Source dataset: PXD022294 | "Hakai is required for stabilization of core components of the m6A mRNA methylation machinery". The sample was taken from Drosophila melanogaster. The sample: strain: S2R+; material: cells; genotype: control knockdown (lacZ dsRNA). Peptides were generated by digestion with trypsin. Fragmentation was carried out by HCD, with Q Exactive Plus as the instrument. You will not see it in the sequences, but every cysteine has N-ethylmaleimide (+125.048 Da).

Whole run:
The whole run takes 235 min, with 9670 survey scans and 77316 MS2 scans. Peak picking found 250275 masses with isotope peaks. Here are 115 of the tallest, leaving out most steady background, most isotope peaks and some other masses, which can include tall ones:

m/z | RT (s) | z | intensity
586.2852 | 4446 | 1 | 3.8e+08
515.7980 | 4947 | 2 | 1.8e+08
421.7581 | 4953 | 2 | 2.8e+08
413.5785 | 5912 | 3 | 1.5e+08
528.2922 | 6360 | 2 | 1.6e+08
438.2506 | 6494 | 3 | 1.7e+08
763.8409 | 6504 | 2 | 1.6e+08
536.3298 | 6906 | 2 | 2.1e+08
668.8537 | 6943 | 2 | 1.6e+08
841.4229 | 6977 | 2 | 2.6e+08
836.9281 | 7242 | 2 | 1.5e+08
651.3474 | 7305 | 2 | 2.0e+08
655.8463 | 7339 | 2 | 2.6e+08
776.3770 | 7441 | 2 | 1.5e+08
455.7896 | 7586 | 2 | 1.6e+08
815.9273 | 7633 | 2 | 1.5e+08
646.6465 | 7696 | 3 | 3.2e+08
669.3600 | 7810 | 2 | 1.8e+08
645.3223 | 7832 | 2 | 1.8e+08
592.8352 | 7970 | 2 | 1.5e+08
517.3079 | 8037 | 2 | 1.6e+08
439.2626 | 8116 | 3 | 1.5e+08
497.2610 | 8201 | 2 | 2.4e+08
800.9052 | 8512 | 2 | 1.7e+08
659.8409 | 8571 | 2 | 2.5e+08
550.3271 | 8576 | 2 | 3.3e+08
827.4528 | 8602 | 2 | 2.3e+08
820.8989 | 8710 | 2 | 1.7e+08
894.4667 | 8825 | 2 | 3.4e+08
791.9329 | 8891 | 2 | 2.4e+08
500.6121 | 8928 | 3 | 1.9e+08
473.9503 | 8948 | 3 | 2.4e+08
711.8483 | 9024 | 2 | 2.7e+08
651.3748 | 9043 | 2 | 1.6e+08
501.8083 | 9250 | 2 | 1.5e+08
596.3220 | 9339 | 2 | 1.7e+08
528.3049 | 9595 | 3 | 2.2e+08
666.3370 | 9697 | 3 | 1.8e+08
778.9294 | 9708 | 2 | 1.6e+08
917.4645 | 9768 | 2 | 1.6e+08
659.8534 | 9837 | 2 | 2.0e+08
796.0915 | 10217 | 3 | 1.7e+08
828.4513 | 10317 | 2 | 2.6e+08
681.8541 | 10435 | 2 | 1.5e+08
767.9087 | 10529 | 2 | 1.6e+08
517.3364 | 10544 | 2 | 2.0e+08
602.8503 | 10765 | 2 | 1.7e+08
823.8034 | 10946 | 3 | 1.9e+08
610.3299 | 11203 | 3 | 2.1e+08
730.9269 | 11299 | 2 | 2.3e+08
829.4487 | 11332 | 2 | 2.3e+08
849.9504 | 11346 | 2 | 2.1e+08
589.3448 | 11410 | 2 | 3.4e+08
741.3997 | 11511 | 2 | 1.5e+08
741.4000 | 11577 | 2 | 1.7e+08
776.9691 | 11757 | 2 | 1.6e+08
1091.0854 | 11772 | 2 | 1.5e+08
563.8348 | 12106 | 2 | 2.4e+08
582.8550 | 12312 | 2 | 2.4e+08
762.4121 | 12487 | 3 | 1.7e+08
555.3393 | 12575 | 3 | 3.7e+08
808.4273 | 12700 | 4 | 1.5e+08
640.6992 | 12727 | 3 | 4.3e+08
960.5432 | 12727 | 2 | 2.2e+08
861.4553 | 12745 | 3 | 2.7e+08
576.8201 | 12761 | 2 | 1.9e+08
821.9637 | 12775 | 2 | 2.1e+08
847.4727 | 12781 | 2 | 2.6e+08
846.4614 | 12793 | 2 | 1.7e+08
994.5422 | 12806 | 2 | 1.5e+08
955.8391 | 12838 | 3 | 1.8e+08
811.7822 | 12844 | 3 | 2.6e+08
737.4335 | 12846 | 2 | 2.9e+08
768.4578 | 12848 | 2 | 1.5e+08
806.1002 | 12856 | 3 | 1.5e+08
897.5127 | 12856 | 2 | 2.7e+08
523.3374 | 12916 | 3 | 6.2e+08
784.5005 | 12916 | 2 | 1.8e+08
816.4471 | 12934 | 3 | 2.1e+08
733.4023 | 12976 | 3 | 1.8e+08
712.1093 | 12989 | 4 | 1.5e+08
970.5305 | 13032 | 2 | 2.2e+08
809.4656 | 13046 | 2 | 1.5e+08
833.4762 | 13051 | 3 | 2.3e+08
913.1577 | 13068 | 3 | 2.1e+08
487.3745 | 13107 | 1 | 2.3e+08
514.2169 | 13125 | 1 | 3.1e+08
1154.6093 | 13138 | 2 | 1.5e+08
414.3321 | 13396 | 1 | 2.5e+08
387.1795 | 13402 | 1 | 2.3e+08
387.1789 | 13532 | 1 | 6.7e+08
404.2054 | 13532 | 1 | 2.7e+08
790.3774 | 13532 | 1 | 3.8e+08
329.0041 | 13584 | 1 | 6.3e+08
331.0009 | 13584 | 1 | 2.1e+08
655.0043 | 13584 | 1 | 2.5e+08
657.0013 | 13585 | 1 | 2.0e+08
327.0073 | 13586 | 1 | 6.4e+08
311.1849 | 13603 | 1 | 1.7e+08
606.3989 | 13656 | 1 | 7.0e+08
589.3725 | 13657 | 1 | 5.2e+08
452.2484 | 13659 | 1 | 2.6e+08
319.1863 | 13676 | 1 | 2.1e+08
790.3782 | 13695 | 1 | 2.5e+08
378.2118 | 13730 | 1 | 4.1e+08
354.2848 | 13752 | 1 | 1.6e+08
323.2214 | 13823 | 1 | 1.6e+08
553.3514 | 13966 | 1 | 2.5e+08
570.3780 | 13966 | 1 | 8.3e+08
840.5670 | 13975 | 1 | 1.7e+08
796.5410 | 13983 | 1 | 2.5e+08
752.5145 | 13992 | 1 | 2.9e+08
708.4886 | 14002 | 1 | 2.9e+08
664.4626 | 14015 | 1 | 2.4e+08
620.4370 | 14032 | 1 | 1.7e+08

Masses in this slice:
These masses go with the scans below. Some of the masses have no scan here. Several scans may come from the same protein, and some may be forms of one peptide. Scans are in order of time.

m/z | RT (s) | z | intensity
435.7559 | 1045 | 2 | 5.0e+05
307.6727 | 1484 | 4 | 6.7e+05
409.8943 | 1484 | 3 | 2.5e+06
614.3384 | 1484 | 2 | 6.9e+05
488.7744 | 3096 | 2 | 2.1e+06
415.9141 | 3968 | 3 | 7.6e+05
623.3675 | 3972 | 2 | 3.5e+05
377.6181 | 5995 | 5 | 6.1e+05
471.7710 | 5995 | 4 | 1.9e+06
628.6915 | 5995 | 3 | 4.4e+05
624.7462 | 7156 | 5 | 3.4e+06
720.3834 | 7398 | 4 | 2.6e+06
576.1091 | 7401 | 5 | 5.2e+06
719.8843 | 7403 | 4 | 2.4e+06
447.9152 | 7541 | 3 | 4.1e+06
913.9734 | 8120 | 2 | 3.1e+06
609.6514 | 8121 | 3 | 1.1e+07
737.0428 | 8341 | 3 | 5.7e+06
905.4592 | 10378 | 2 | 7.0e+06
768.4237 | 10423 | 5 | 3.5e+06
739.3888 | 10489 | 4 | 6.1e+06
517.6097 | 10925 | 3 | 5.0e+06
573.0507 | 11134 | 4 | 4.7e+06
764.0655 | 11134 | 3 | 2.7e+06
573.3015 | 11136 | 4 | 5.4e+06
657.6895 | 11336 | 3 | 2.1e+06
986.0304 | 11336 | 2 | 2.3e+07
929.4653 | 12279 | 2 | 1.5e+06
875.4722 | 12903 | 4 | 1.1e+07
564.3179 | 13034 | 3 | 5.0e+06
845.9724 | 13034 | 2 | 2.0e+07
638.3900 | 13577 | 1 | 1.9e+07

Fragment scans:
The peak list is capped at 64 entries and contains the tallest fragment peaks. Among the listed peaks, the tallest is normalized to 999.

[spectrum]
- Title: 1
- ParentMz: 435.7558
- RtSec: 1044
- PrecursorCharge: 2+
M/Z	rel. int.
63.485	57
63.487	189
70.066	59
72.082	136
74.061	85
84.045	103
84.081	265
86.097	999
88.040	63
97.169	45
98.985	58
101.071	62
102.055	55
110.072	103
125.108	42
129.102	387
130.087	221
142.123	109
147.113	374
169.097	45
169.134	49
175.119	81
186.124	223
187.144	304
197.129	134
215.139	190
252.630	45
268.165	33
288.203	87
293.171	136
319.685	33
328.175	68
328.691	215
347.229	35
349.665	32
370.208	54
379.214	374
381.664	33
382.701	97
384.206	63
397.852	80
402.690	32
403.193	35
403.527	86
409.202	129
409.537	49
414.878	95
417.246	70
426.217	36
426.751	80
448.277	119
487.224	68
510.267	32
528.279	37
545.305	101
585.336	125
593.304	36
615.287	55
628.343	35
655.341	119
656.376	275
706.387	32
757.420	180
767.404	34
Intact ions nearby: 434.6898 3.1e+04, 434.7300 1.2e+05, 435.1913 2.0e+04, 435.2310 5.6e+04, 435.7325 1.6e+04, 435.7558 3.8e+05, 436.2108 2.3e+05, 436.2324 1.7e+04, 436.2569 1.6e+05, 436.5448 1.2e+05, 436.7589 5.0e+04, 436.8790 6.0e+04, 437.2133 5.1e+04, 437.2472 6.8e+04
Candidates, best first:
1) LTAHTTVK (99%)
Protein: Nuclear pore membrane glycoprotein 210 (Gp210, A1Z6H7)
Identified fragments: 86.097 is imm. L/I | 129.102 is y1-18 | 379.214 is y7^2 | 147.113 is y1 | 187.144 is a2 | 656.376 is y6 | 84.081 is imm. K-17 | 130.087 is y1-17 | 328.691 is y6^2 | 215.139 is b2 | 757.420 is y7 | 72.082 is imm. V | 293.171 is y5^2 | 197.129 is b2-18 | 585.336 is y5 | 448.277 is y4 | 110.072 is imm. H | 74.061 is imm. T | 426.751 is p-18^2 | 370.208 is y7-18^2 | 347.229 is y3 | 319.685 is y6-18^2 | 268.165 is b3-18 | 706.387 is b7-18

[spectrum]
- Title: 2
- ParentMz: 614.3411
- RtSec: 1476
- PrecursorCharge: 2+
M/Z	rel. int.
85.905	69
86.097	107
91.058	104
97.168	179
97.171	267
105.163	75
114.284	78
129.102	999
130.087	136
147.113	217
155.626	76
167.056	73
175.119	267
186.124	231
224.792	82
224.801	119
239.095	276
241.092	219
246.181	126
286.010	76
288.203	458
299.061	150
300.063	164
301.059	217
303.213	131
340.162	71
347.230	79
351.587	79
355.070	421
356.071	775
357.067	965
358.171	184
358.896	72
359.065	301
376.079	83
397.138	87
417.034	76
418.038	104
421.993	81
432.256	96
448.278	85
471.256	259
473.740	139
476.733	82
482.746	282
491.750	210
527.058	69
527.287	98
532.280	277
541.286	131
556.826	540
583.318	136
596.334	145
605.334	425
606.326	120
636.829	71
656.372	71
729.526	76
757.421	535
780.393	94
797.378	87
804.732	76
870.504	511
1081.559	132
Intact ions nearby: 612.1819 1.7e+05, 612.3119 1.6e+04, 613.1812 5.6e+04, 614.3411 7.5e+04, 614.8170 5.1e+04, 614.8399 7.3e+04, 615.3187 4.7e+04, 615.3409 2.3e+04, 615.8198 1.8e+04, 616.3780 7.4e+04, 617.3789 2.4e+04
Against scan 1, the neutral mass is about 357.17 Da heavier. Recurring here: that scan's y1, y3, y4, y6 and y7.
Candidates, best first:
1) DGGKLTAHTTVK (99%)
Protein: Nuclear pore membrane glycoprotein 210 (Gp210, A1Z6H7)
Identified fragments: 129.102 is y1-18 | 556.826 is y11^2 | 757.421 is y7 | 870.504 is y8 | 605.334 is p-18^2 | 482.746 is b10-18^2 | 532.280 is b11-18^2 | 471.256 is b5 | 147.113 is y1 | 491.750 is b10^2 | 358.171 is b4 | 130.087 is y1-17 | 1081.559 is b11 | 541.286 is b11^2 | 246.181 is y2 | 86.097 is imm. L/I | 780.393 is b8 | 448.278 is y4 | 347.230 is y3 | 656.372 is y6 | 340.162 is b4-18

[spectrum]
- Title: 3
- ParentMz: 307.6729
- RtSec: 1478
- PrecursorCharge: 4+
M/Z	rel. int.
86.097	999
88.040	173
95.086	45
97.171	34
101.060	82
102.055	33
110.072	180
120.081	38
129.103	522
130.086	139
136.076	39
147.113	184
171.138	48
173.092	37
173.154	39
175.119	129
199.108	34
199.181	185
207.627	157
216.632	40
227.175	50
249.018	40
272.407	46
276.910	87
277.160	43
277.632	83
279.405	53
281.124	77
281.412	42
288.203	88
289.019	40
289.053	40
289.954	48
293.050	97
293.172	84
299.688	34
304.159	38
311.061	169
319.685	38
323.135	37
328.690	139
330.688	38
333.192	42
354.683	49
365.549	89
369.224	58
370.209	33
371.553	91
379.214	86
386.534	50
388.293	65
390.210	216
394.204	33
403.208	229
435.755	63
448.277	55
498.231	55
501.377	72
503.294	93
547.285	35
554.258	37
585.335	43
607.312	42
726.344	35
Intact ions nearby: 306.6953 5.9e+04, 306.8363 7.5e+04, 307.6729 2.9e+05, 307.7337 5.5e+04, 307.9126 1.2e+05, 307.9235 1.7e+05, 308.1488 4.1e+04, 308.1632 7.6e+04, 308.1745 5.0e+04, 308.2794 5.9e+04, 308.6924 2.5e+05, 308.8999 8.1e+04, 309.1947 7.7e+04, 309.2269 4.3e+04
Relative to scan 1, this peptide measures about 357.17 Da heavier. Shared peaks include that scan's y1, y4, y5, y5^2, y6^2 and y7^2.
Candidates, best first:
1) DGGKLTAHTTVK (99%)
Protein: Nuclear pore membrane glycoprotein 210 (Gp210, A1Z6H7)
Identified fragments: 86.097 is imm. L/I | 129.103 is y1-18 | 147.113 is y1 | 110.072 is imm. H | 88.040 is a1 | 328.690 is y6^2 | 130.086 is y1-17 | 371.553 is y11^3 | 379.214 is y7^2 | 293.172 is y5^2 | 435.755 is y8^2 | 448.277 is y4 | 585.335 is y5 | 319.685 is y6-18^2 | 370.209 is y7-18^2

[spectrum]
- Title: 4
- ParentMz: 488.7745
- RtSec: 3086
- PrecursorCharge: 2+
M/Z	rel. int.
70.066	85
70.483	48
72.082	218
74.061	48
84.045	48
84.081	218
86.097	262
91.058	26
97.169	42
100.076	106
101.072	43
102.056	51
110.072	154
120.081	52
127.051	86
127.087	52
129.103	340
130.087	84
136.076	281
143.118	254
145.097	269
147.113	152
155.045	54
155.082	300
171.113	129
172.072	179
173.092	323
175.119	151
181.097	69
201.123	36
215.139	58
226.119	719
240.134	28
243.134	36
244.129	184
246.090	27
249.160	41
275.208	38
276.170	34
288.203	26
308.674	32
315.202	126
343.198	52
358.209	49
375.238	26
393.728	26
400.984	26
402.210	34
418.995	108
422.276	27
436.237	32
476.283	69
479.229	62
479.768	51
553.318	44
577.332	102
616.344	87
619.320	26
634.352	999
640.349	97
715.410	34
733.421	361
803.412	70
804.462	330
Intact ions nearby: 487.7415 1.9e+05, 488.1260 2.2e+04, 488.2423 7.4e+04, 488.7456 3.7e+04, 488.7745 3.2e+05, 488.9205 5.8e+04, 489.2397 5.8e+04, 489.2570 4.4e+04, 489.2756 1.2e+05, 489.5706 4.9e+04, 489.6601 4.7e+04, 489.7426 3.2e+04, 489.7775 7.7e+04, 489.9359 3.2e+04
Candidates, best first:
1) ATAVGTTSLR (99%)
Protein: Nuclear pore membrane glycoprotein 210 (Gp210, A1Z6H7)
Identified fragments: 634.352 is y6 | 226.119 is b3-18 | 733.421 is y7 | 804.462 is y8 | 173.092 is b2 | 155.082 is b2-18 | 145.097 is a2 | 86.097 is imm. L/I | 143.118 is int AV-28 | 72.082 is imm. V | 244.129 is b3 | 175.119 is y1 | 171.113 is int AV | 315.202 is a4 | 577.332 is y5 | 616.344 is y6-18 | 476.283 is y4 | 343.198 is b4 | 479.768 is p-18^2 | 358.209 is y3-17 | 74.061 is imm. T | 201.123 is int SL | 715.410 is y7-18 | 308.674 is y6-18^2 | 375.238 is y3 | 288.203 is y2 | 393.728 is y8-18^2

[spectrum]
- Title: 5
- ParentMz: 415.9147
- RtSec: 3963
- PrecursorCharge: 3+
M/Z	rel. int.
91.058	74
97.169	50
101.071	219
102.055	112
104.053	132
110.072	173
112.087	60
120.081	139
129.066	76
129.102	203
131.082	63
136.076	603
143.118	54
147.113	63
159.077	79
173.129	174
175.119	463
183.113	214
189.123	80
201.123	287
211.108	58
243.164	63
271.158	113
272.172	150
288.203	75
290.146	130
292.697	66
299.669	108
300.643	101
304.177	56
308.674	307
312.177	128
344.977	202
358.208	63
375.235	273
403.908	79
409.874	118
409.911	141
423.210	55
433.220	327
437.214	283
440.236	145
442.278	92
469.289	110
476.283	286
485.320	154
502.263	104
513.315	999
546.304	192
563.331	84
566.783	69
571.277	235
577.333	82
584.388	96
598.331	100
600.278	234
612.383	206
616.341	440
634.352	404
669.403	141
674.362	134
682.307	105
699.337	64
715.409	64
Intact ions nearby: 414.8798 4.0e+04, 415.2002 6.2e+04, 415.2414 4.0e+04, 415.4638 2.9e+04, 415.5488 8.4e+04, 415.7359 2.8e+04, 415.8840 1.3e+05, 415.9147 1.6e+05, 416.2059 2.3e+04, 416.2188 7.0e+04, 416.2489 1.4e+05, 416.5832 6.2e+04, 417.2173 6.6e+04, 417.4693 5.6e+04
Compared with scan 4, the neutral mass is about 269.19 Da heavier. The peaks in common include that scan's y1, y2, y3, y4, y5 and y6. Shifted by that mass: that scan's b2 to 442.278 (b4 here), b3 to 513.315 (b5 here), b4 to 612.383 (b6 here).
Candidates, best first:
1) LRATAVGTTSLR (99%)
Protein: Nuclear pore membrane glycoprotein 210 (Gp210, A1Z6H7)
Identified fragments: 513.315 is b5 | 175.119 is y1 | 616.341 is y6-18 | 634.352 is y6 | 308.674 is y6-18^2 | 476.283 is y4 | 375.235 is y3 | 612.383 is b6 | 485.320 is a5 | 409.911 is p-18^3 | 669.403 is b7 | 584.388 is a6 | 442.278 is b4 | 577.333 is y5 | 288.203 is y2 | 715.409 is y7-18 | 358.208 is y3-17 | 112.087 is imm. R-17

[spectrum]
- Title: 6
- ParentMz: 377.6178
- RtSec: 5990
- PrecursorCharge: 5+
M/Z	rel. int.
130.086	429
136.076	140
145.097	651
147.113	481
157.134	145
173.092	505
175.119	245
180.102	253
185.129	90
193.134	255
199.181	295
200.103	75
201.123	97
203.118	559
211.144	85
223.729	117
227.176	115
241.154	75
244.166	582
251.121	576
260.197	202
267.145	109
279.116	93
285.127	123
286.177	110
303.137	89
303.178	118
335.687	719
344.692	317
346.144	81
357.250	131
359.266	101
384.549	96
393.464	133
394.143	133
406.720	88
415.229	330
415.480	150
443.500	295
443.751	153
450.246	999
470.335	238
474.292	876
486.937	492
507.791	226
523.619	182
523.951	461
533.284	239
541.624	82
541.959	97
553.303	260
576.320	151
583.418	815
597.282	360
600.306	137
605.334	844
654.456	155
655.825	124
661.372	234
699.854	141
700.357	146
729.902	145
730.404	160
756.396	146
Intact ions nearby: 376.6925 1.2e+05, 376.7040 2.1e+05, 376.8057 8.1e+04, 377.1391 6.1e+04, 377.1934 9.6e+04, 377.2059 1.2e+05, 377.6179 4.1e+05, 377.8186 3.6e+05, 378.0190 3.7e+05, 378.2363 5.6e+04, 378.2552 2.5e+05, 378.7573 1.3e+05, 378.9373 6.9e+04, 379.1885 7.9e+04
Candidates, best first:
1) LLAQHGIHAERPPFGIK (90%)
Protein: Nuclear pore membrane glycoprotein 210 (Gp210, A1Z6H7)
Identified fragments: 450.246 is int LAQH | 605.334 is b11-17^2 | 486.937 is y13^3 | 147.113 is y1 | 130.086 is y1-17 | 199.181 is a2 | 553.303 is y15^3 | 661.372 is y12^2 | 507.791 is y9^2 | 260.197 is y2 | 730.404 is y13^2 isotope | 576.320 is y10^2 | 729.902 is y13^2 | 227.176 is b2 | 384.549 is y10^3

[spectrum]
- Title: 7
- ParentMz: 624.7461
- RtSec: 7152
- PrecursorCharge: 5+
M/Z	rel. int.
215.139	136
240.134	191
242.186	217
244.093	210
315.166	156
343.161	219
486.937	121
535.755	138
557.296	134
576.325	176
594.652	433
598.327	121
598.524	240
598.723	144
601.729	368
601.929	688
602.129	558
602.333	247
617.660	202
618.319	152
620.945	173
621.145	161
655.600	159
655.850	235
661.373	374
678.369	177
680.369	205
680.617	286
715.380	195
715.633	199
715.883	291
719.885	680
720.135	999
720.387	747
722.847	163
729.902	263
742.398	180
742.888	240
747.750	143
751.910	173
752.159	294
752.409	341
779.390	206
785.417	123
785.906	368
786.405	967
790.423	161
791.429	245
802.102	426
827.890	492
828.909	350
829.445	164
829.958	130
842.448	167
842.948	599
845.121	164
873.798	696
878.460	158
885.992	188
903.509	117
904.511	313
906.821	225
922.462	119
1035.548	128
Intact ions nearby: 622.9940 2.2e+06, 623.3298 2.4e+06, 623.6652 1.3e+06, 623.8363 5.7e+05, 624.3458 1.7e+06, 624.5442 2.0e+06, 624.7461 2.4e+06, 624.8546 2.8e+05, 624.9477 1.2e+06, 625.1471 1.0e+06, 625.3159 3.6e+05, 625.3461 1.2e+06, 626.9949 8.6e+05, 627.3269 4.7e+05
Candidates, best first:
1) IKGTVSQYNDKLLAQHGIHAERPPFGIK isolated at M+2 (80%)
2) IKGTVSQ(deam)YNDKLLAQHGIHAERPPFGIK isolated at M+1 (5%)
Protein: Nuclear pore membrane glycoprotein 210 (Gp210, A1Z6H7)
Identified fragments, assuming the first: 873.798 is y23^3 | 601.929 is y27^5 isotope | 602.129 is y27^5 2nd isotope | 802.102 is y21^3 | 661.373 is y12^2 | 601.729 is y27^5 | 729.902 is y13^2 | 602.333 is y27^5 3rd isotope | 906.821 is y24^3 | 242.186 is b2 | 885.992 is y16^2 | 576.325 is y10^2 | 620.945 is p-17^5 | 829.445 is y15^2 | 621.145 is p-17^5 isotope | 747.750 is y20^3 | 785.417 is y14-17^2 | 486.937 is y13^3

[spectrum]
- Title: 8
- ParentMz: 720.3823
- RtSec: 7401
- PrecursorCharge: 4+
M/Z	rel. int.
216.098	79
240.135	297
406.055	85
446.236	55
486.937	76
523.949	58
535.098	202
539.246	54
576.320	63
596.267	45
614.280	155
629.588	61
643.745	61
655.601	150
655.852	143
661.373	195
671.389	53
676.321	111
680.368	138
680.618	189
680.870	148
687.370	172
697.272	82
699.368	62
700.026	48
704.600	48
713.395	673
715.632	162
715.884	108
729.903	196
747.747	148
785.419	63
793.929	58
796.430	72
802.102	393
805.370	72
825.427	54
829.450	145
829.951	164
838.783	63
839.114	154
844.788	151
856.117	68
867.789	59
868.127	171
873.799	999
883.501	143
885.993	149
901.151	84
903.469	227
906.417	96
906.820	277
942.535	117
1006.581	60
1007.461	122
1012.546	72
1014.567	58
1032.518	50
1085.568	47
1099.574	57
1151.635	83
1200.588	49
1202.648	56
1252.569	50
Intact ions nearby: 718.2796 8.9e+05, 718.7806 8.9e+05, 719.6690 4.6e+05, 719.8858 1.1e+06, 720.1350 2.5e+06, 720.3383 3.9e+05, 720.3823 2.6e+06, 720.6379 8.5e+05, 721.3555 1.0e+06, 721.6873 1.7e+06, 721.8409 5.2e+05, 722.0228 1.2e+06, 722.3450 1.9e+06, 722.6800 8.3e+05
Candidates, best first:
1) GTVSQ(deam)YNDKLLAQHGIHAERPPFGIK isolated at M+1 (45%)
2) GTVSQYN(deam)DKLLAQHGIHAERPPFGIK isolated at M+1 (25%)
3) GTVSQYNDKLLAQHGIHAERPPFGIK isolated at M+2 (15%)
Protein: Nuclear pore membrane glycoprotein 210 (Gp210, A1Z6H7)
Identified fragments, assuming the first: 802.102 is y21^3 | 240.135 is b3-18 | 729.903 is y13^2 | 661.373 is y12^2 | 680.618 is y24^4 | 829.951 is y15^2 isotope | 715.632 is p-18^4 | 885.993 is y16^2 | 747.747 is y20^3 | 680.870 is y24^4 isotope | 829.450 is y15^2 | 942.535 is y17^2 | 715.884 is p-18^4 isotope | 1151.635 is y10 | 486.937 is y13^3 | 576.320 is y10^2 | 785.419 is y14-17^2 | 1006.581 is y18^2 | 793.929 is y14^2 | 1014.567 is y9 | 1202.648 is y21^2 | 671.389 is y18^3 | 1032.518 is b19^2

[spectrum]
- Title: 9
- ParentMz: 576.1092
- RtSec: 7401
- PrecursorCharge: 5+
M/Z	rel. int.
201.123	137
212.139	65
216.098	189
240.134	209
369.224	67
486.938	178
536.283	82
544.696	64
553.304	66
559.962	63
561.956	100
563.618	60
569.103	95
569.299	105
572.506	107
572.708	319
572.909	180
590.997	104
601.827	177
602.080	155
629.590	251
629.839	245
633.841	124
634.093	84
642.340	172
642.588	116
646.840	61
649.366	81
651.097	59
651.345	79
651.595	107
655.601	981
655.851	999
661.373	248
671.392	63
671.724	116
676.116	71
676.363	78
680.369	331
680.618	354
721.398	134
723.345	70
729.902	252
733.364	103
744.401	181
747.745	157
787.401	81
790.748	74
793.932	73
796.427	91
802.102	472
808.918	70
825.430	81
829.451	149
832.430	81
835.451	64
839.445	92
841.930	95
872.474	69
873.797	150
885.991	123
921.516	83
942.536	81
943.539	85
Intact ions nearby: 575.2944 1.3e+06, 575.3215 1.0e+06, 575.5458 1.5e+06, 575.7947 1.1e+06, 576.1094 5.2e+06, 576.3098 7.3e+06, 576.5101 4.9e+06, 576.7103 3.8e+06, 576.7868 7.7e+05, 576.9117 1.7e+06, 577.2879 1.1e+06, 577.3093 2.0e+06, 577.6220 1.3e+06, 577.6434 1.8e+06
Against scan 6, the neutral mass is about 992.46 Da heavier. Shared peaks include scan 6's y12^2, y13^2, y13^3 and y15^3.
Candidates, best first:
1) GTVSQYNDKLLAQHGIHAERPPFGIK (90%)
Protein: Nuclear pore membrane glycoprotein 210 (Gp210, A1Z6H7)
Identified fragments: 802.102 is y21^3 | 572.708 is p-17^5 | 729.902 is y13^2 | 661.373 is y12^2 | 240.134 is b3-18 | 572.909 is p-17^5 isotope | 486.938 is y13^3 | 747.745 is y20^3 | 873.797 is y23^3 | 829.451 is y15^2 | 885.991 is y16^2 | 671.724 is y18^3 isotope | 572.506 is p-18^5 | 590.997 is y16^3 | 943.539 is y8 | 942.536 is y17^2 | 793.932 is y14^2 | 553.304 is y15^3 | 671.392 is y18^3

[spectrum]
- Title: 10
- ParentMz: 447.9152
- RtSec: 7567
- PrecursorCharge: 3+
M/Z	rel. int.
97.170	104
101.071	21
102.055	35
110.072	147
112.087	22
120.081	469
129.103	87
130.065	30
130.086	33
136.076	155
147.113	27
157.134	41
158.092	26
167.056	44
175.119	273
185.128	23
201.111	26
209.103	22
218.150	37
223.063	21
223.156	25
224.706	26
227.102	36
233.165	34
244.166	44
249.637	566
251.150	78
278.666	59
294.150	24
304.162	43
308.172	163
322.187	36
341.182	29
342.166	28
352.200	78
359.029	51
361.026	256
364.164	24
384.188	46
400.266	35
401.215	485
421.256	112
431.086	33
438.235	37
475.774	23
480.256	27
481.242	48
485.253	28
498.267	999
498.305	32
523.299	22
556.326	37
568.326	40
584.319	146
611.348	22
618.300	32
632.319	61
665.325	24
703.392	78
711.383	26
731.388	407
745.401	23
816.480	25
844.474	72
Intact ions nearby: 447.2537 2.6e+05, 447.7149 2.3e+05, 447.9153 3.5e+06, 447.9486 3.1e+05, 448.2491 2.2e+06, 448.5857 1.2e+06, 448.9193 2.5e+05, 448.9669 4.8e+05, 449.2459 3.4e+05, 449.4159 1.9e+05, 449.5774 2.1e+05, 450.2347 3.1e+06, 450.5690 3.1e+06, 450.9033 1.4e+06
Candidates, best first:
1) VAHIYFLPPER (99%)
Protein: Nuclear pore membrane glycoprotein 210 (Gp210, A1Z6H7)
Identified fragments: 498.267 is y4 | 249.637 is y4^2 | 401.215 is y3 | 120.081 is imm. F | 731.388 is b6 | 175.119 is y1 | 308.172 is b3 | 136.076 is imm. Y | 110.072 is imm. H | 584.319 is b5 | 421.256 is b4 | 703.392 is a6 | 251.150 is int HI | 844.474 is b7 | 481.242 is y4-17 | 384.188 is y3-17 | 304.162 is y2 | 556.326 is a5 | 322.187 is int AHI | 227.102 is int PE | 102.055 is imm. E | 485.253 is int AHIY | 480.256 is y4-18 | 201.111 is y3^2 | 158.092 is y1-17 | 816.480 is a7 | 223.156 is int HI-28 | 209.103 is int AH | 112.087 is imm. R-17 | 611.348 is y5

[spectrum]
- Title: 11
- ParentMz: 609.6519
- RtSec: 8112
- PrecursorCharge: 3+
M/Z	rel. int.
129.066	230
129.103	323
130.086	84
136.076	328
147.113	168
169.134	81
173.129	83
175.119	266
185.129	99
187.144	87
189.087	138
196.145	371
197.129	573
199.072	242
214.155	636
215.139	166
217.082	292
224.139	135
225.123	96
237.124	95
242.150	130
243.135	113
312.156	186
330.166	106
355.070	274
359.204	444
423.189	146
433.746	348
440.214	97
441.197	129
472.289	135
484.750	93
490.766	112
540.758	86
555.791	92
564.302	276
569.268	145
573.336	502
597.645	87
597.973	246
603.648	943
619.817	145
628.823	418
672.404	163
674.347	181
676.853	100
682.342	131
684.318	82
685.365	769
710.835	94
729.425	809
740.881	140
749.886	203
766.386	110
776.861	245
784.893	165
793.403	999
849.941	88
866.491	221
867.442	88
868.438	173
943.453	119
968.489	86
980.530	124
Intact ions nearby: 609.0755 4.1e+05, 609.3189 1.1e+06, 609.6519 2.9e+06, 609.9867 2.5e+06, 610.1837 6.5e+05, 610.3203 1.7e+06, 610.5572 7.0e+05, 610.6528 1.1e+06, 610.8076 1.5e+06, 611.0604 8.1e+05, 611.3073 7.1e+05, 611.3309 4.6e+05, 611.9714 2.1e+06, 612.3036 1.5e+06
Candidates, best first:
1) QISELEFNHGVTLPSR (99%)
Protein: Nuclear pore membrane glycoprotein 210 (Gp210, A1Z6H7)
Identified fragments: 793.403 is y14^2 | 603.648 is p-18^3 | 729.425 is y7 | 685.365 is y12^2 | 214.155 is a2 | 197.129 is int TL-18 | 573.336 is y5 | 359.204 is y3 | 628.823 is y11^2 | 433.746 is y8^2 | 217.082 is int SE | 564.302 is y10^2 | 175.119 is y1 | 199.072 is int SE-18 | 866.491 is y8 | 749.886 is y13^2 | 312.156 is b3-17 | 215.139 is int TL | 784.893 is y14-17^2 | 672.404 is y6 | 619.817 is y11-18^2 | 569.268 is b10-18^2 | 740.881 is y13-18^2 | 189.087 is int SE-28 | 472.289 is y4 | 224.139 is b2-18 | 682.342 is b6-18 | 242.150 is b2 | 441.197 is b4-17 | 980.530 is y9 | 943.453 is b8-18 | 243.135 is int EL | 490.766 is y9^2 | 330.166 is int ISE | 676.853 is y12-17^2 | 440.214 is b4-18 | 225.123 is b2-17 | 555.791 is y10-17^2 | 849.941 is y15^2 | 187.144 is int TL-28 | 540.758 is b9-18^2

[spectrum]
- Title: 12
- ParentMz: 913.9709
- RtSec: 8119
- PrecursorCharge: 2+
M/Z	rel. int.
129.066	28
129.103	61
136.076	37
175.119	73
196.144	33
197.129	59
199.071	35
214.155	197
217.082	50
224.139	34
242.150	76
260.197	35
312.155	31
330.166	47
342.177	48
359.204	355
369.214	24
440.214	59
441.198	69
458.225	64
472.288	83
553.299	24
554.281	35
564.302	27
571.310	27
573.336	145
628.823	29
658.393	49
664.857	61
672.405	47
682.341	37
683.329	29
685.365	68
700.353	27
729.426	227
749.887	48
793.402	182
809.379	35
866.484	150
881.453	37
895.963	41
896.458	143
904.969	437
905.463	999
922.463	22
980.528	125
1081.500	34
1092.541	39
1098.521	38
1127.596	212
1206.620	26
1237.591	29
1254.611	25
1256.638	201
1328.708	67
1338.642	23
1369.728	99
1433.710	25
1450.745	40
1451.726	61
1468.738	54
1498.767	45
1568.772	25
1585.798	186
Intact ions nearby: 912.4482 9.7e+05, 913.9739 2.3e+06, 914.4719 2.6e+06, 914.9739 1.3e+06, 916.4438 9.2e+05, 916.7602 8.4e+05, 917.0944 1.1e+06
Same neutral mass as scan 11, at another charge and at about the same time. The peaks in common include that scan's y7, y8, y9, y10^2, y11^2, y12^2, y13^2 and y14^2.
Candidates, best first:
1) QISELEFNHGVTLPSR (99%)
Protein: Nuclear pore membrane glycoprotein 210 (Gp210, A1Z6H7)
Identified fragments: 905.463 is p-17^2 | 904.969 is p-18^2 | 359.204 is y3 | 729.426 is y7 | 1127.596 is y10 | 1256.638 is y11 | 214.155 is a2 | 1585.798 is y14 | 793.402 is y14^2 | 866.484 is y8 | 573.336 is y5 | 980.528 is y9 | 1369.728 is y12 | 472.288 is y4 | 242.150 is b2 | 175.119 is y1 | 441.198 is b4-17 | 685.365 is y12^2 | 458.225 is b4 | 1451.726 is b13-17 | 440.214 is b4-18 | 1468.738 is b13 | 217.082 is int SE | 749.887 is y13^2 | 342.177 is y3-17 | 330.166 is int ISE | 672.405 is y6 | 1498.767 is y13 | 1450.745 is b13-18 | 1098.521 is b9 | 682.341 is b6-18 | 554.281 is b5-17 | 199.071 is int SE-18 | 224.139 is b2-18 | 1081.500 is b9-17 | 312.155 is b3-17 | 1237.591 is b11-17 | 628.823 is y11^2 | 683.329 is b6-17 | 571.310 is b5 | 700.353 is b6 | 564.302 is y10^2 | 1568.772 is y14-17 | 1254.611 is b11 | 553.299 is b5-18 | 1338.642 is b12-17

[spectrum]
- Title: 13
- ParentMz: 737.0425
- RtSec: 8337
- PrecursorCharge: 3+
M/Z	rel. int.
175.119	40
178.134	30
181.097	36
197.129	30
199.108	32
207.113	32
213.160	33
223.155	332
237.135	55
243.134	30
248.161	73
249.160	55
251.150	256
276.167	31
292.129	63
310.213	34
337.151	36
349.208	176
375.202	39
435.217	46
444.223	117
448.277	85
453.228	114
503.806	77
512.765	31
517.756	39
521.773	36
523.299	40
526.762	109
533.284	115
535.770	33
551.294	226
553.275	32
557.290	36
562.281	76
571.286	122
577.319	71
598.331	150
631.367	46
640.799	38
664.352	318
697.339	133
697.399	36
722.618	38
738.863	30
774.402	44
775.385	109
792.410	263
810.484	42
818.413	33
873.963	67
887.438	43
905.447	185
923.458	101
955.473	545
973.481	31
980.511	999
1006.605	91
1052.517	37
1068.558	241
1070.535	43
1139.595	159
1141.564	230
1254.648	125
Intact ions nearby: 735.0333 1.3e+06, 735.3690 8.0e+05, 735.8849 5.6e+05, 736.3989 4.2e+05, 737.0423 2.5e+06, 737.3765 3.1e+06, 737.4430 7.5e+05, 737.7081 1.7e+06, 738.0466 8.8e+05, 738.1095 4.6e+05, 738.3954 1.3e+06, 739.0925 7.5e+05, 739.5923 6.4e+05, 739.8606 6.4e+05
Candidates, best first:
1) VHNSLPTSSFALYQSEVTTK (99%)
Protein: Nuclear pore membrane glycoprotein 210 (Gp210, A1Z6H7)
Identified fragments: 955.473 is y8 | 664.352 is y6 | 792.410 is y7 | 1068.558 is y9 | 1141.564 is b11 | 551.294 is b5 | 905.447 is b9-18 | 349.208 is y3 | 1139.595 is y10 | 1254.648 is b12 | 571.286 is b11^2 | 533.284 is b5-18 | 453.228 is b9-18^2 | 526.762 is b10-18^2 | 775.385 is y7-17 | 923.458 is b9 | 448.277 is y4 | 562.281 is b11-18^2 | 248.161 is y2 | 577.319 is y5 | 292.129 is int YQ | 237.135 is b2 | 774.402 is y7-18 | 1070.535 is b10 | 523.299 is a5 | 375.202 is b7^2 | 1052.517 is b10-18 | 181.097 is int PT-18 | 818.413 is b8-18 | 535.770 is b10^2 | 199.108 is int PT

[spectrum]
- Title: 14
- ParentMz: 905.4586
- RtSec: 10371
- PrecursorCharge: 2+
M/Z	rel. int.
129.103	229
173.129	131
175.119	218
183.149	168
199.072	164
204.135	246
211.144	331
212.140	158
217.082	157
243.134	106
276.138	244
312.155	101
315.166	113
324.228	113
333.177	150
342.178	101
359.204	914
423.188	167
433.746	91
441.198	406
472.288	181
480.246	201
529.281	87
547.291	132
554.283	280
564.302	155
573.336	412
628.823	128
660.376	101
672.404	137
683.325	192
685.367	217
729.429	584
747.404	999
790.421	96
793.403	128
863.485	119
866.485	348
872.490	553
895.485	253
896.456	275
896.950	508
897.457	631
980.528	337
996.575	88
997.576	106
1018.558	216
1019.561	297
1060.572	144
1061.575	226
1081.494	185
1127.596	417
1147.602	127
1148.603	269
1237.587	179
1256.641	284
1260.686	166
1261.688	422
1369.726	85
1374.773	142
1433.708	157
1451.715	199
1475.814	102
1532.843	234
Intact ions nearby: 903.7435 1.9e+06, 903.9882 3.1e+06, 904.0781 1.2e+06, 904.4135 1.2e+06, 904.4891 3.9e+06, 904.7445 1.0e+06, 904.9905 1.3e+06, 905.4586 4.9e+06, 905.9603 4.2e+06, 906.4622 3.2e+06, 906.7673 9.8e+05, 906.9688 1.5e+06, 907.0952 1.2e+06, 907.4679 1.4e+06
Relative to scan 12, the neutral mass is about 17.02 Da lighter. Recurring here: scan 12's y9, y10, y10^2, y11, y11^2, y12, y12^2 and y14^2. Moved by the same mass: that scan's b4 to 441.198, b5 to 554.283, b6 to 683.325, b9 to 1081.494, b11 to 1237.587.
Candidates, best first:
1) (pyro)-QISELEFNHGVTLPSR (99%)
Protein: Nuclear pore membrane glycoprotein 210 (Gp210, A1Z6H7)
Identified fragments: 359.204 is y3 | 897.457 is p-17^2 isotope | 729.429 is y7 | 896.950 is p-17^2 | 1127.596 is y10 | 573.336 is y5 | 441.198 is b4 | 866.485 is y8 | 980.528 is y9 | 211.144 is int LP | 1256.641 is y11 | 554.283 is b5 | 896.456 is p-18^2 | 175.119 is y1 | 685.367 is y12^2 | 1451.715 is b13 | 683.325 is b6 | 1081.494 is b9 | 472.288 is y4 | 1237.587 is b11 | 183.149 is int LP-28 | 423.188 is b4-18 | 199.072 is int SE-18 | 217.082 is int SE | 1433.708 is b13-18 | 564.302 is y10^2 | 672.404 is y6 | 793.403 is y14^2 | 628.823 is y11^2 | 243.134 is int EL | 342.178 is y3-17 | 312.155 is b3 | 433.746 is y8^2 | 1369.726 is y12
Probably mixed in: M(ox)KGTILEGTIPGLFEGK/2 at m/z 903.99, with 204.135 is y2 | 276.138 is b2 | 333.177 is y3 | 480.246 is y4 | 547.291 is b5 | 660.376 is b6 | 747.404 is y7 | 1018.558 is y10 | 1060.572 is b10 | 1147.602 is y11 | 1260.686 is y12

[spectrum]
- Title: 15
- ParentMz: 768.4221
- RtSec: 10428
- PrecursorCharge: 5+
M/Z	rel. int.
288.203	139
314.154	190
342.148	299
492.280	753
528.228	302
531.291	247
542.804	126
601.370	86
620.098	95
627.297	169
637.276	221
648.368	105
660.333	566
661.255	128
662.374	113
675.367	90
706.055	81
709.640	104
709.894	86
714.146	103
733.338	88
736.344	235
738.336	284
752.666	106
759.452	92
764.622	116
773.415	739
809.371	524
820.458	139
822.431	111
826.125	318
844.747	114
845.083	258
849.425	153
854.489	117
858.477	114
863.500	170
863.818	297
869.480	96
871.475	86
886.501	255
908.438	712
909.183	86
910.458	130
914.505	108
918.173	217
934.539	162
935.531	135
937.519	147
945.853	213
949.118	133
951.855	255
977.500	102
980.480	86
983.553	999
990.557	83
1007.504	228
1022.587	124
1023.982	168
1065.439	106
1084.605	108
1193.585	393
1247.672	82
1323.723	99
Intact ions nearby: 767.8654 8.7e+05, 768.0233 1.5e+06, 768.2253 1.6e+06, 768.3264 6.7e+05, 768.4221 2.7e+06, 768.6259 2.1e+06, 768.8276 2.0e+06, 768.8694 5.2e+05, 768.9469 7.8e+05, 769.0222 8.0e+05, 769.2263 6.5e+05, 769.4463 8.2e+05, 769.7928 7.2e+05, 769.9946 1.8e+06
Candidates, best first:
1) LLAQHGIHAERPPFGIKNPQ(deam)TGLIYTPLIENEIR isolated at M+1 (40%)
2) LLAQHGIHAERPPFGIKN(deam)PQTGLIYTPLIENEIR isolated at M+1 (35%)
3) LLAQHGIHAERPPFGIKNPQTGLIYTPLIENEIR isolated at M+2 (15%)
Protein: Nuclear pore membrane glycoprotein 210 (Gp210, A1Z6H7)
Identified fragments, assuming the first: 983.553 is y8 | 492.280 is y8^2 | 773.415 is y6 | 660.333 is y5 | 886.501 is y7 | 531.291 is y4 | 288.203 is y2 | 542.804 is y9^2 | 764.622 is p-18^5 | 662.374 is b12^2 | 1084.605 is y9 | 1323.723 is b12 | 869.480 is b16^2 | 990.557 is b18^2 | 1247.672 is y10

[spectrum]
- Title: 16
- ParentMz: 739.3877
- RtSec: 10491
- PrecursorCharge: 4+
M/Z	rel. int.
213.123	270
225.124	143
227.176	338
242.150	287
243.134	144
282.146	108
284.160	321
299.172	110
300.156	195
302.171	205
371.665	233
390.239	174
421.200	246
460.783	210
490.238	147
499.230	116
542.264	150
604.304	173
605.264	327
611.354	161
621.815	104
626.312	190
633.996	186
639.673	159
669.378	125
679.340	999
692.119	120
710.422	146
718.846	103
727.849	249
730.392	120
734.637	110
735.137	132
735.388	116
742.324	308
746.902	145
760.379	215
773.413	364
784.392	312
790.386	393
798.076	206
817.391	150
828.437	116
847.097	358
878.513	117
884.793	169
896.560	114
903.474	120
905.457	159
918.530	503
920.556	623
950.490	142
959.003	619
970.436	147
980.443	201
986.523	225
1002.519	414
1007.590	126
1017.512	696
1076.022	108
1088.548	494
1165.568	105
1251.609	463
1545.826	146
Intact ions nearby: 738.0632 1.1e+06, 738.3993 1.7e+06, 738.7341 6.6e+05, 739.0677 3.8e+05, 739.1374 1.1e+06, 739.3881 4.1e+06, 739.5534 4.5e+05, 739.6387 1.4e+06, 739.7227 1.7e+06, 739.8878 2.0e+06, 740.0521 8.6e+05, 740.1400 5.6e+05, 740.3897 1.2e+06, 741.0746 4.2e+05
Candidates, best first:
1) TSLLFLKDPENKIEIEIEVHDSNNR isolated at M+1 (99%)
Protein: Nuclear pore membrane glycoprotein 210 (Gp210, A1Z6H7)
Identified fragments: 679.340 is y17^3 | 918.530 is b8 | 847.097 is y21^3 | 605.264 is y5 | 284.160 is b3-18 | 784.392 is y13^2 | 742.324 is y6 | 727.849 is y12^2 | 421.200 is y7^2 | 371.665 is y6^2 | 760.379 is y19^3 | 798.076 is y20^3 | 302.171 is b3 | 884.793 is y22^3 | 905.457 is y15^2 | 542.264 is y9^2 | 490.238 is y4 | 970.436 is y8 | 692.119 is y23^4 | 734.637 is p-18^4 | 1076.022 is y18^2 | 718.846 is y12-18^2

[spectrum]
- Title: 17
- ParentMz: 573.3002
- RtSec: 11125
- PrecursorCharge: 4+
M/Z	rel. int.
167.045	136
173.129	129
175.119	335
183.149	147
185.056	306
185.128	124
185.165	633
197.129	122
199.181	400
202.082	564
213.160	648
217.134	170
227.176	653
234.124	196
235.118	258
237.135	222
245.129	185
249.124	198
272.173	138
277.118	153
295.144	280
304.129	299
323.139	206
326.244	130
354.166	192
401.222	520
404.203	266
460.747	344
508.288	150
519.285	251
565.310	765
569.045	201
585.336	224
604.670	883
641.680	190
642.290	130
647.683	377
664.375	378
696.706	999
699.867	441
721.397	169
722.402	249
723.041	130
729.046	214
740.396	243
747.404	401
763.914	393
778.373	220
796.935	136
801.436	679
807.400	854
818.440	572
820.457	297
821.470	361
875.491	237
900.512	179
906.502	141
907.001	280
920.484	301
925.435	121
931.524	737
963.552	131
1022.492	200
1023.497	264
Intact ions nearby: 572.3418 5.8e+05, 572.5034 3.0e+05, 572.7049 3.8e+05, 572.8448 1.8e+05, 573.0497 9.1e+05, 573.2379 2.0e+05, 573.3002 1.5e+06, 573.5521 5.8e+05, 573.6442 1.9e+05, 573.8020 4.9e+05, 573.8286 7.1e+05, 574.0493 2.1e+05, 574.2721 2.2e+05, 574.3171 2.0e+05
Candidates, best first:
1) SNFETALKDFVHVHVGVYAR isolated at M+1 (99%)
Protein: Nuclear pore membrane glycoprotein 210 (Gp210, A1Z6H7)
Identified fragments: 696.706 is y18^3 | 604.670 is y16^3 | 565.310 is y5 | 801.436 is y7 | 202.082 is b2 | 401.222 is y7^2 | 699.867 is y12^2 | 763.914 is y13^2 | 664.375 is y6 | 647.683 is y17^3 | 175.119 is y1 | 185.056 is b2-17 | 820.457 is y14^2 | 907.001 is y16^2 isotope | 519.285 is y9^2 | 900.512 is y8 | 508.288 is y4 | 906.502 is y16^2

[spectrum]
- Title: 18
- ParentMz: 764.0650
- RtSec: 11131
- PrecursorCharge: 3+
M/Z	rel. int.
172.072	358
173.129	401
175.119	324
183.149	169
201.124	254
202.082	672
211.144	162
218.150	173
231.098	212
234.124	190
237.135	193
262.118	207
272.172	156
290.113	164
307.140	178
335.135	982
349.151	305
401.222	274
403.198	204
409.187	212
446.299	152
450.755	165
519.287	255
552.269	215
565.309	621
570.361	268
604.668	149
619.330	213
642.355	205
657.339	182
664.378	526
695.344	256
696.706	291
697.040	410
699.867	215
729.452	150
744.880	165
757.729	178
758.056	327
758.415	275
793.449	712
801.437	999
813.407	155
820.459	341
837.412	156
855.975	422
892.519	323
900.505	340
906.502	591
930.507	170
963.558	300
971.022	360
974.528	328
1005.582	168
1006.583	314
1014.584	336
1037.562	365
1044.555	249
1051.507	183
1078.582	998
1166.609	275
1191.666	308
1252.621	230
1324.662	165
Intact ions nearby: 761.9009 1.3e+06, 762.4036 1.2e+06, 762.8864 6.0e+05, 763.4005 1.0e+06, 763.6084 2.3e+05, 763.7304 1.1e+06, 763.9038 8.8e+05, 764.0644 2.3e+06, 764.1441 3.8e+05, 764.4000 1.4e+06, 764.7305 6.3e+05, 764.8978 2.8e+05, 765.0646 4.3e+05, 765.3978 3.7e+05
Candidates, best first:
1) SNFETALKDFVHVHVGVYAR isolated at M+1 (99%)
Protein: Nuclear pore membrane glycoprotein 210 (Gp210, A1Z6H7)
Identified fragments: 801.437 is y7 | 202.082 is b2 | 565.309 is y5 | 906.502 is y16^2 | 664.378 is y6 | 855.975 is y15^2 | 697.040 is y18^3 isotope | 1037.562 is y9 | 971.022 is y17^2 | 820.459 is y14^2 | 900.505 is y8 | 758.056 is p-17^3 | 175.119 is y1 | 349.151 is b3 | 696.706 is y18^3 | 401.222 is y7^2 | 695.344 is b12^2 | 519.287 is y9^2 | 1044.555 is y18^2 | 1252.621 is b11 | 699.867 is y12^2 | 231.098 is int ET | 262.118 is int NF | 642.355 is y11^2 | 237.135 is int VH | 234.124 is int NF-28 | 757.729 is p-18^3 | 744.880 is b13^2 | 450.755 is y8^2 | 813.407 is b14^2

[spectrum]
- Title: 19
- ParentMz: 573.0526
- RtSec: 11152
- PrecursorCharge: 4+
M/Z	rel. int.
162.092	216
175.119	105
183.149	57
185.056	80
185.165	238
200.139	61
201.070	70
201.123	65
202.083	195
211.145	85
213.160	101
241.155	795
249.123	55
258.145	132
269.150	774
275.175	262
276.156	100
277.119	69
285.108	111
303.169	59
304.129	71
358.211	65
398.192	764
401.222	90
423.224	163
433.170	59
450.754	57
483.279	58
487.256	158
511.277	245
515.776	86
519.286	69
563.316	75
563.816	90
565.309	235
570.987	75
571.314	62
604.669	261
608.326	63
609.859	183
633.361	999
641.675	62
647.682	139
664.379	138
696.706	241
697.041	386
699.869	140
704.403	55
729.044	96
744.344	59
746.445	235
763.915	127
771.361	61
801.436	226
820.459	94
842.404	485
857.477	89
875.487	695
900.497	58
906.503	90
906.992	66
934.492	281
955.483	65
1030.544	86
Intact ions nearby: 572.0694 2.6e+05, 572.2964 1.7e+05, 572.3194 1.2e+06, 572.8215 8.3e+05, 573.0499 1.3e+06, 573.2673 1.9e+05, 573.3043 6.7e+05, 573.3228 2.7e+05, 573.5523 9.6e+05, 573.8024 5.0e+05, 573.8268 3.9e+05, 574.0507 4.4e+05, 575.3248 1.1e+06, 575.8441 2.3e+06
Candidates, best first:
1) SNFETALKDFVHVHVGVYAR (99%)
Protein: Nuclear pore membrane glycoprotein 210 (Gp210, A1Z6H7)
Identified fragments: 697.041 is y18^3 isotope | 604.669 is y16^3 | 696.706 is y18^3 | 565.309 is y5 | 801.436 is y7 | 202.083 is b2 | 699.869 is y12^2 | 647.682 is y17^3 | 664.379 is y6 | 763.915 is y13^2 | 175.119 is y1 | 820.459 is y14^2 | 906.503 is y16^2 | 401.222 is y7^2 | 185.056 is b2-17 | 570.987 is y15^3 | 519.286 is y9^2 | 450.754 is y8^2

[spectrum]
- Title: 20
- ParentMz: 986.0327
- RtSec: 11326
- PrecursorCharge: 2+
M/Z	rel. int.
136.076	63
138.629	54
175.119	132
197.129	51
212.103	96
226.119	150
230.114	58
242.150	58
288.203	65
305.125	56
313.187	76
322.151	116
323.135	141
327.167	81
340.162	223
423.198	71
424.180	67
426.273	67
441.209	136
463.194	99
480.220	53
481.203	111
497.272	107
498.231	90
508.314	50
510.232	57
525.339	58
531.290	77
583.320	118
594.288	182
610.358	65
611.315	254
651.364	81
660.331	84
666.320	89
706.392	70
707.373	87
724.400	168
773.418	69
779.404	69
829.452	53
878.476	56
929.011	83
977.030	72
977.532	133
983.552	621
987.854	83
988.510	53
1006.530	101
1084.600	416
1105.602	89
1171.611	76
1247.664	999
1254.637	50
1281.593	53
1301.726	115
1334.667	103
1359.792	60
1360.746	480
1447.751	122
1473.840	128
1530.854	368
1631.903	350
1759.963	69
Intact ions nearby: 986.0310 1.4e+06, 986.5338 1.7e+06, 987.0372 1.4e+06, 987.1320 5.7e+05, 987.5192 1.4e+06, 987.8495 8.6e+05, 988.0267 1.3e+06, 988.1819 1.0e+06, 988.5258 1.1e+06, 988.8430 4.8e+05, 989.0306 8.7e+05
Candidates, best first:
1) NPQTGLIYTPLIENEIR (99%)
Protein: Nuclear pore membrane glycoprotein 210 (Gp210, A1Z6H7)
Identified fragments: 1247.664 is y10 | 983.552 is y8 | 1360.746 is y11 | 1084.600 is y9 | 1530.854 is y13 | 1631.903 is y14 | 611.315 is b6 | 340.162 is b3 | 594.288 is b6-17 | 724.400 is b7 | 226.119 is int PQ | 323.135 is b3-17 | 441.209 is b4 | 977.532 is p-18^2 isotope | 175.119 is y1 | 1473.840 is y12 | 583.320 is a6 | 322.151 is b3-18 | 481.203 is b5-17 | 497.272 is int PQTGL | 212.103 is b2 | 498.231 is b5 | 707.373 is b7-17 | 660.331 is y5 | 929.011 is y16^2 | 327.167 is int PQT | 531.290 is y4 | 977.030 is p-18^2 | 423.198 is b4-18 | 706.392 is b7-18 | 773.418 is y6 | 1759.963 is y15 | 424.180 is b4-17 | 288.203 is y2 | 610.358 is int PQTGLI | 136.076 is imm. Y | 230.114 is int QT | 988.510 is b9 | 480.220 is b5-18

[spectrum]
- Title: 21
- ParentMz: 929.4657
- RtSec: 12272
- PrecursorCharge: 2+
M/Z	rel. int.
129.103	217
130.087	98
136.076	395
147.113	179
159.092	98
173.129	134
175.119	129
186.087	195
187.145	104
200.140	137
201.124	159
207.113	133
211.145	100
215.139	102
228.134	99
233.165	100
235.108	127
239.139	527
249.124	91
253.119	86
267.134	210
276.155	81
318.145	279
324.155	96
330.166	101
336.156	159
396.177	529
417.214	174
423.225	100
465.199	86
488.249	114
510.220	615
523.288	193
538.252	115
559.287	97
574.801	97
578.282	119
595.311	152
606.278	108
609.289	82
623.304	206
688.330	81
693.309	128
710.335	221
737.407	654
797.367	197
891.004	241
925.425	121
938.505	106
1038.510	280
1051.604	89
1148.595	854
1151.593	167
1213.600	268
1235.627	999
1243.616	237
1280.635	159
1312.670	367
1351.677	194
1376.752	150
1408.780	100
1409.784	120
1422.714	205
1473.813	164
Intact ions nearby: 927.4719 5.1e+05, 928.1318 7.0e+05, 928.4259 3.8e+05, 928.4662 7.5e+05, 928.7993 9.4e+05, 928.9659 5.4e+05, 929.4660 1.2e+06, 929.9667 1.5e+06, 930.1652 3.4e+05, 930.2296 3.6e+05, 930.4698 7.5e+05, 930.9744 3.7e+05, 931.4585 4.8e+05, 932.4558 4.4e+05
Candidates, best first:
1) SFTVAAEIIQSTAFDEK isolated at M+1 (98%)
Protein: Nuclear pore membrane glycoprotein 210 (Gp210, A1Z6H7)
Identified fragments: 1038.510 is y9 | 318.145 is b3-18 | 710.335 is y6 | 129.103 is y1-18 | 1422.714 is y13 | 797.367 is y7 | 1351.677 is y12 | 147.113 is y1 | 417.214 is b4-18 | 1151.593 is y10 | 336.156 is b3 | 1280.635 is y11 | 207.113 is a2 | 693.309 is y6-17 | 235.108 is b2 | 925.425 is y8 | 538.252 is y4 | 488.249 is b5-18 | 130.087 is y1-17 | 559.287 is b6-18 | 609.289 is y5 | 688.330 is b7-18 | 276.155 is y2

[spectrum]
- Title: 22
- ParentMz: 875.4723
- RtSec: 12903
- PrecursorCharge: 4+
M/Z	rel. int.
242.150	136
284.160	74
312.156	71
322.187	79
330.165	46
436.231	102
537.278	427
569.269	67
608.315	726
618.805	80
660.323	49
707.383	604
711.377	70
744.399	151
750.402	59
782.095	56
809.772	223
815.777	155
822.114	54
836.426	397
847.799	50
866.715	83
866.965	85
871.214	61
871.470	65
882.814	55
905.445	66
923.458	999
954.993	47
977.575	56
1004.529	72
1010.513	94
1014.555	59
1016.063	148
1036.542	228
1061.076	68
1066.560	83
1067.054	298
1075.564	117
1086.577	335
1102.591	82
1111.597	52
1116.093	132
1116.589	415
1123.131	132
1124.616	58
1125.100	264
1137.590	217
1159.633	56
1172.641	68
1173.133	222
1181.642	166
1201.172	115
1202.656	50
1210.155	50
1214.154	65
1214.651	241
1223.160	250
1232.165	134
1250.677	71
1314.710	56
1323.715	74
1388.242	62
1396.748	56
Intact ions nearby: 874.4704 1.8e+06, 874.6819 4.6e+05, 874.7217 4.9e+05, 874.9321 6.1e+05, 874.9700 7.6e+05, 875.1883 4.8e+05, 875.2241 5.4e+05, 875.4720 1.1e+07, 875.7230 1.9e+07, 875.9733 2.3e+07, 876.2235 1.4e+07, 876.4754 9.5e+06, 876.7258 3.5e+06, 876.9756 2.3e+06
Candidates, best first:
1) QISELEFNHGVTLPSRDLLVLTLSEVATNFR (99%)
Protein: Nuclear pore membrane glycoprotein 210 (Gp210, A1Z6H7)
Identified fragments: 923.458 is y8 | 608.315 is y5 | 707.383 is y6 | 537.278 is y4 | 1116.589 is b20-17^2 | 836.426 is y7 | 1086.577 is y29^3 | 1067.054 is b19-17^2 | 1125.100 is b20^2 | 1223.160 is b22-18^2 | 1036.542 is y9 | 1173.133 is b21-17^2 | 1137.590 is y10 | 1181.642 is b21^2 | 1016.063 is y18^2 | 242.150 is b2 | 1232.165 is b22^2 | 1116.093 is b20-18^2 | 1123.131 is y20^2 | 1075.564 is b19^2 | 1201.172 is y22^2 | 436.231 is y3 | 1010.513 is b18-17^2 | 1066.560 is b19-18^2 | 618.805 is b11-18^2 | 322.187 is y2 | 1323.715 is b24-17^2 | 1250.677 is y11 | 312.156 is b3-17 | 1172.641 is b21-18^2 | 569.269 is b10-18^2 | 905.445 is y8-18 | 871.470 is p-17^4 isotope | 1388.242 is b25-17^2 | 871.214 is p-17^4 | 750.402 is b20^3 | 1014.555 is y27^3 | 1396.748 is b25^2 | 330.165 is int ISE

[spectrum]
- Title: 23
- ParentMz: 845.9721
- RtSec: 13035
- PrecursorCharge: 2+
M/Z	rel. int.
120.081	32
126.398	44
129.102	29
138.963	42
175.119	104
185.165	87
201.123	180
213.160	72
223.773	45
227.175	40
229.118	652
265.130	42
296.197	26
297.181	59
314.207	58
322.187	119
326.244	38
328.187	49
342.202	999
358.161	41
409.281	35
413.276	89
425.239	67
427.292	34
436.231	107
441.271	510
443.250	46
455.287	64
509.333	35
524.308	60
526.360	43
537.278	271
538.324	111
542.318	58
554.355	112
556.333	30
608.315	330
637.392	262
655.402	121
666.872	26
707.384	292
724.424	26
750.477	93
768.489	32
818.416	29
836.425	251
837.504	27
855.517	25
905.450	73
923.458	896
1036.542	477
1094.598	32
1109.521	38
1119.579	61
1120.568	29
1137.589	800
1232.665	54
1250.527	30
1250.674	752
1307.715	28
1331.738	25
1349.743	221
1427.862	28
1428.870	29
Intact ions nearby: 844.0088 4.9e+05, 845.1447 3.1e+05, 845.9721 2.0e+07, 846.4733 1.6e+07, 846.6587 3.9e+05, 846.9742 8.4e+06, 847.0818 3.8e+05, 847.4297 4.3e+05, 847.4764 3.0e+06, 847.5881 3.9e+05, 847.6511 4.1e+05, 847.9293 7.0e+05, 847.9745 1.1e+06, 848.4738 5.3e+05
Against scan 22, the neutral mass is about 1807.93 Da lighter. Shared peaks include scan 22's y4, y5, y6, y7, y8, y9, y10 and y11.
Candidates, best first:
1) DLLVLTLSEVATNFR (99%)
Protein: Nuclear pore membrane glycoprotein 210 (Gp210, A1Z6H7)
Identified fragments: 342.202 is b3 | 923.458 is y8 | 1137.589 is y10 | 1250.674 is y11 | 229.118 is b2 | 441.271 is b4 | 1036.542 is y9 | 608.315 is y5 | 707.384 is y6 | 537.278 is y4 | 637.392 is b6-18 | 836.425 is y7 | 1349.743 is y12 | 201.123 is a2 | 655.402 is b6 | 322.187 is y2 | 554.355 is b5 | 436.231 is y3 | 175.119 is y1 | 750.477 is b7-18 | 413.276 is a4 | 185.165 is int LV-28 | 905.450 is y8-18 | 213.160 is int LV | 1119.579 is y10-18 | 314.207 is a3 | 1232.665 is y11-18 | 526.360 is a5 | 227.175 is int LL | 326.244 is int LLV | 427.292 is int LVLT | 120.081 is imm. F | 768.489 is b7 | 818.416 is y7-18 | 1120.568 is y10-17 | 837.504 is b8-18 | 1331.738 is y12-18 | 855.517 is b8

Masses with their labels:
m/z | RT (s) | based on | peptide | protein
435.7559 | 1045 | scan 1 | LTAHTTVK | Gp210
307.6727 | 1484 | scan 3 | DGGKLTAHTTVK | Gp210
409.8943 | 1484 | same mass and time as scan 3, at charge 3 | DGGKLTAHTTVK | Gp210
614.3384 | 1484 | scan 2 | DGGKLTAHTTVK | Gp210
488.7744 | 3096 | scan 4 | ATAVGTTSLR | Gp210
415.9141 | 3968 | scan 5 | LRATAVGTTSLR | Gp210
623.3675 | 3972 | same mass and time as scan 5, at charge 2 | LRATAVGTTSLR | Gp210
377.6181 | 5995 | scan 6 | LLAQHGIHAERPPFGIK | Gp210
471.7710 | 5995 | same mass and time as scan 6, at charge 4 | LLAQHGIHAERPPFGIK | Gp210
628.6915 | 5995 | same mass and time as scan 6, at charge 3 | LLAQHGIHAERPPFGIK | Gp210
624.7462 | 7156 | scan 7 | IKGTVSQYNDKLLAQHGIHAERPPFGIK isolated at M+2 (uncertain) | Gp210
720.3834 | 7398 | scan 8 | GTVSQ(deam)YNDKLLAQHGIHAERPPFGIK isolated at M+1 (uncertain) | Gp210
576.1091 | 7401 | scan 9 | GTVSQYNDKLLAQHGIHAERPPFGIK | Gp210
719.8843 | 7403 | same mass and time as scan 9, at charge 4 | GTVSQYNDKLLAQHGIHAERPPFGIK | Gp210
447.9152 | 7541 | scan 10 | VAHIYFLPPER | Gp210
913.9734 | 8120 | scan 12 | QISELEFNHGVTLPSR | Gp210
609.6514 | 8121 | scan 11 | QISELEFNHGVTLPSR | Gp210
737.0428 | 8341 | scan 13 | VHNSLPTSSFALYQSEVTTK | Gp210
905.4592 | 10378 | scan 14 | (pyro)-QISELEFNHGVTLPSR | Gp210
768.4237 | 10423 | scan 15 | LLAQHGIHAERPPFGIKNPQ(deam)TGLIYTPLIENEIR isolated at M+1 (uncertain) | Gp210
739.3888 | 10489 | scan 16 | TSLLFLKDPENKIEIEIEVHDSNNR isolated at M+1 | Gp210
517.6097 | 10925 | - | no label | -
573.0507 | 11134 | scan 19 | SNFETALKDFVHVHVGVYAR | Gp210
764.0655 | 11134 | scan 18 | SNFETALKDFVHVHVGVYAR isolated at M+1 | Gp210
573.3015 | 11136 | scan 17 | SNFETALKDFVHVHVGVYAR isolated at M+1 | Gp210
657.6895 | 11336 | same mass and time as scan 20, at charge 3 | NPQTGLIYTPLIENEIR | Gp210
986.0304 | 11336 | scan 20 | NPQTGLIYTPLIENEIR | Gp210
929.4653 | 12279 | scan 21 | SFTVAAEIIQSTAFDEK isolated at M+1 | Gp210
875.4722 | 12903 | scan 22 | QISELEFNHGVTLPSRDLLVLTLSEVATNFR | Gp210
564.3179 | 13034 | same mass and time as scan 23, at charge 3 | DLLVLTLSEVATNFR | Gp210
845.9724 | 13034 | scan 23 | DLLVLTLSEVATNFR | Gp210
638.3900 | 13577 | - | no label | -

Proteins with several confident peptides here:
- Scans 1, 2, 3, 4, 5, 6, 7, 8, 9, 10, 11, 12, 13, 14, 15, 16, 17, 18, 19, 20, 21, 22 and 23: 17 peptides of Nuclear pore membrane glycoprotein 210 (Gp210, A1Z6H7). These scans cover residues 487-498, 510-520, 526-545, 590-601, 652-668, 702-721, 748-772 and 802-877 of its 1876 residues.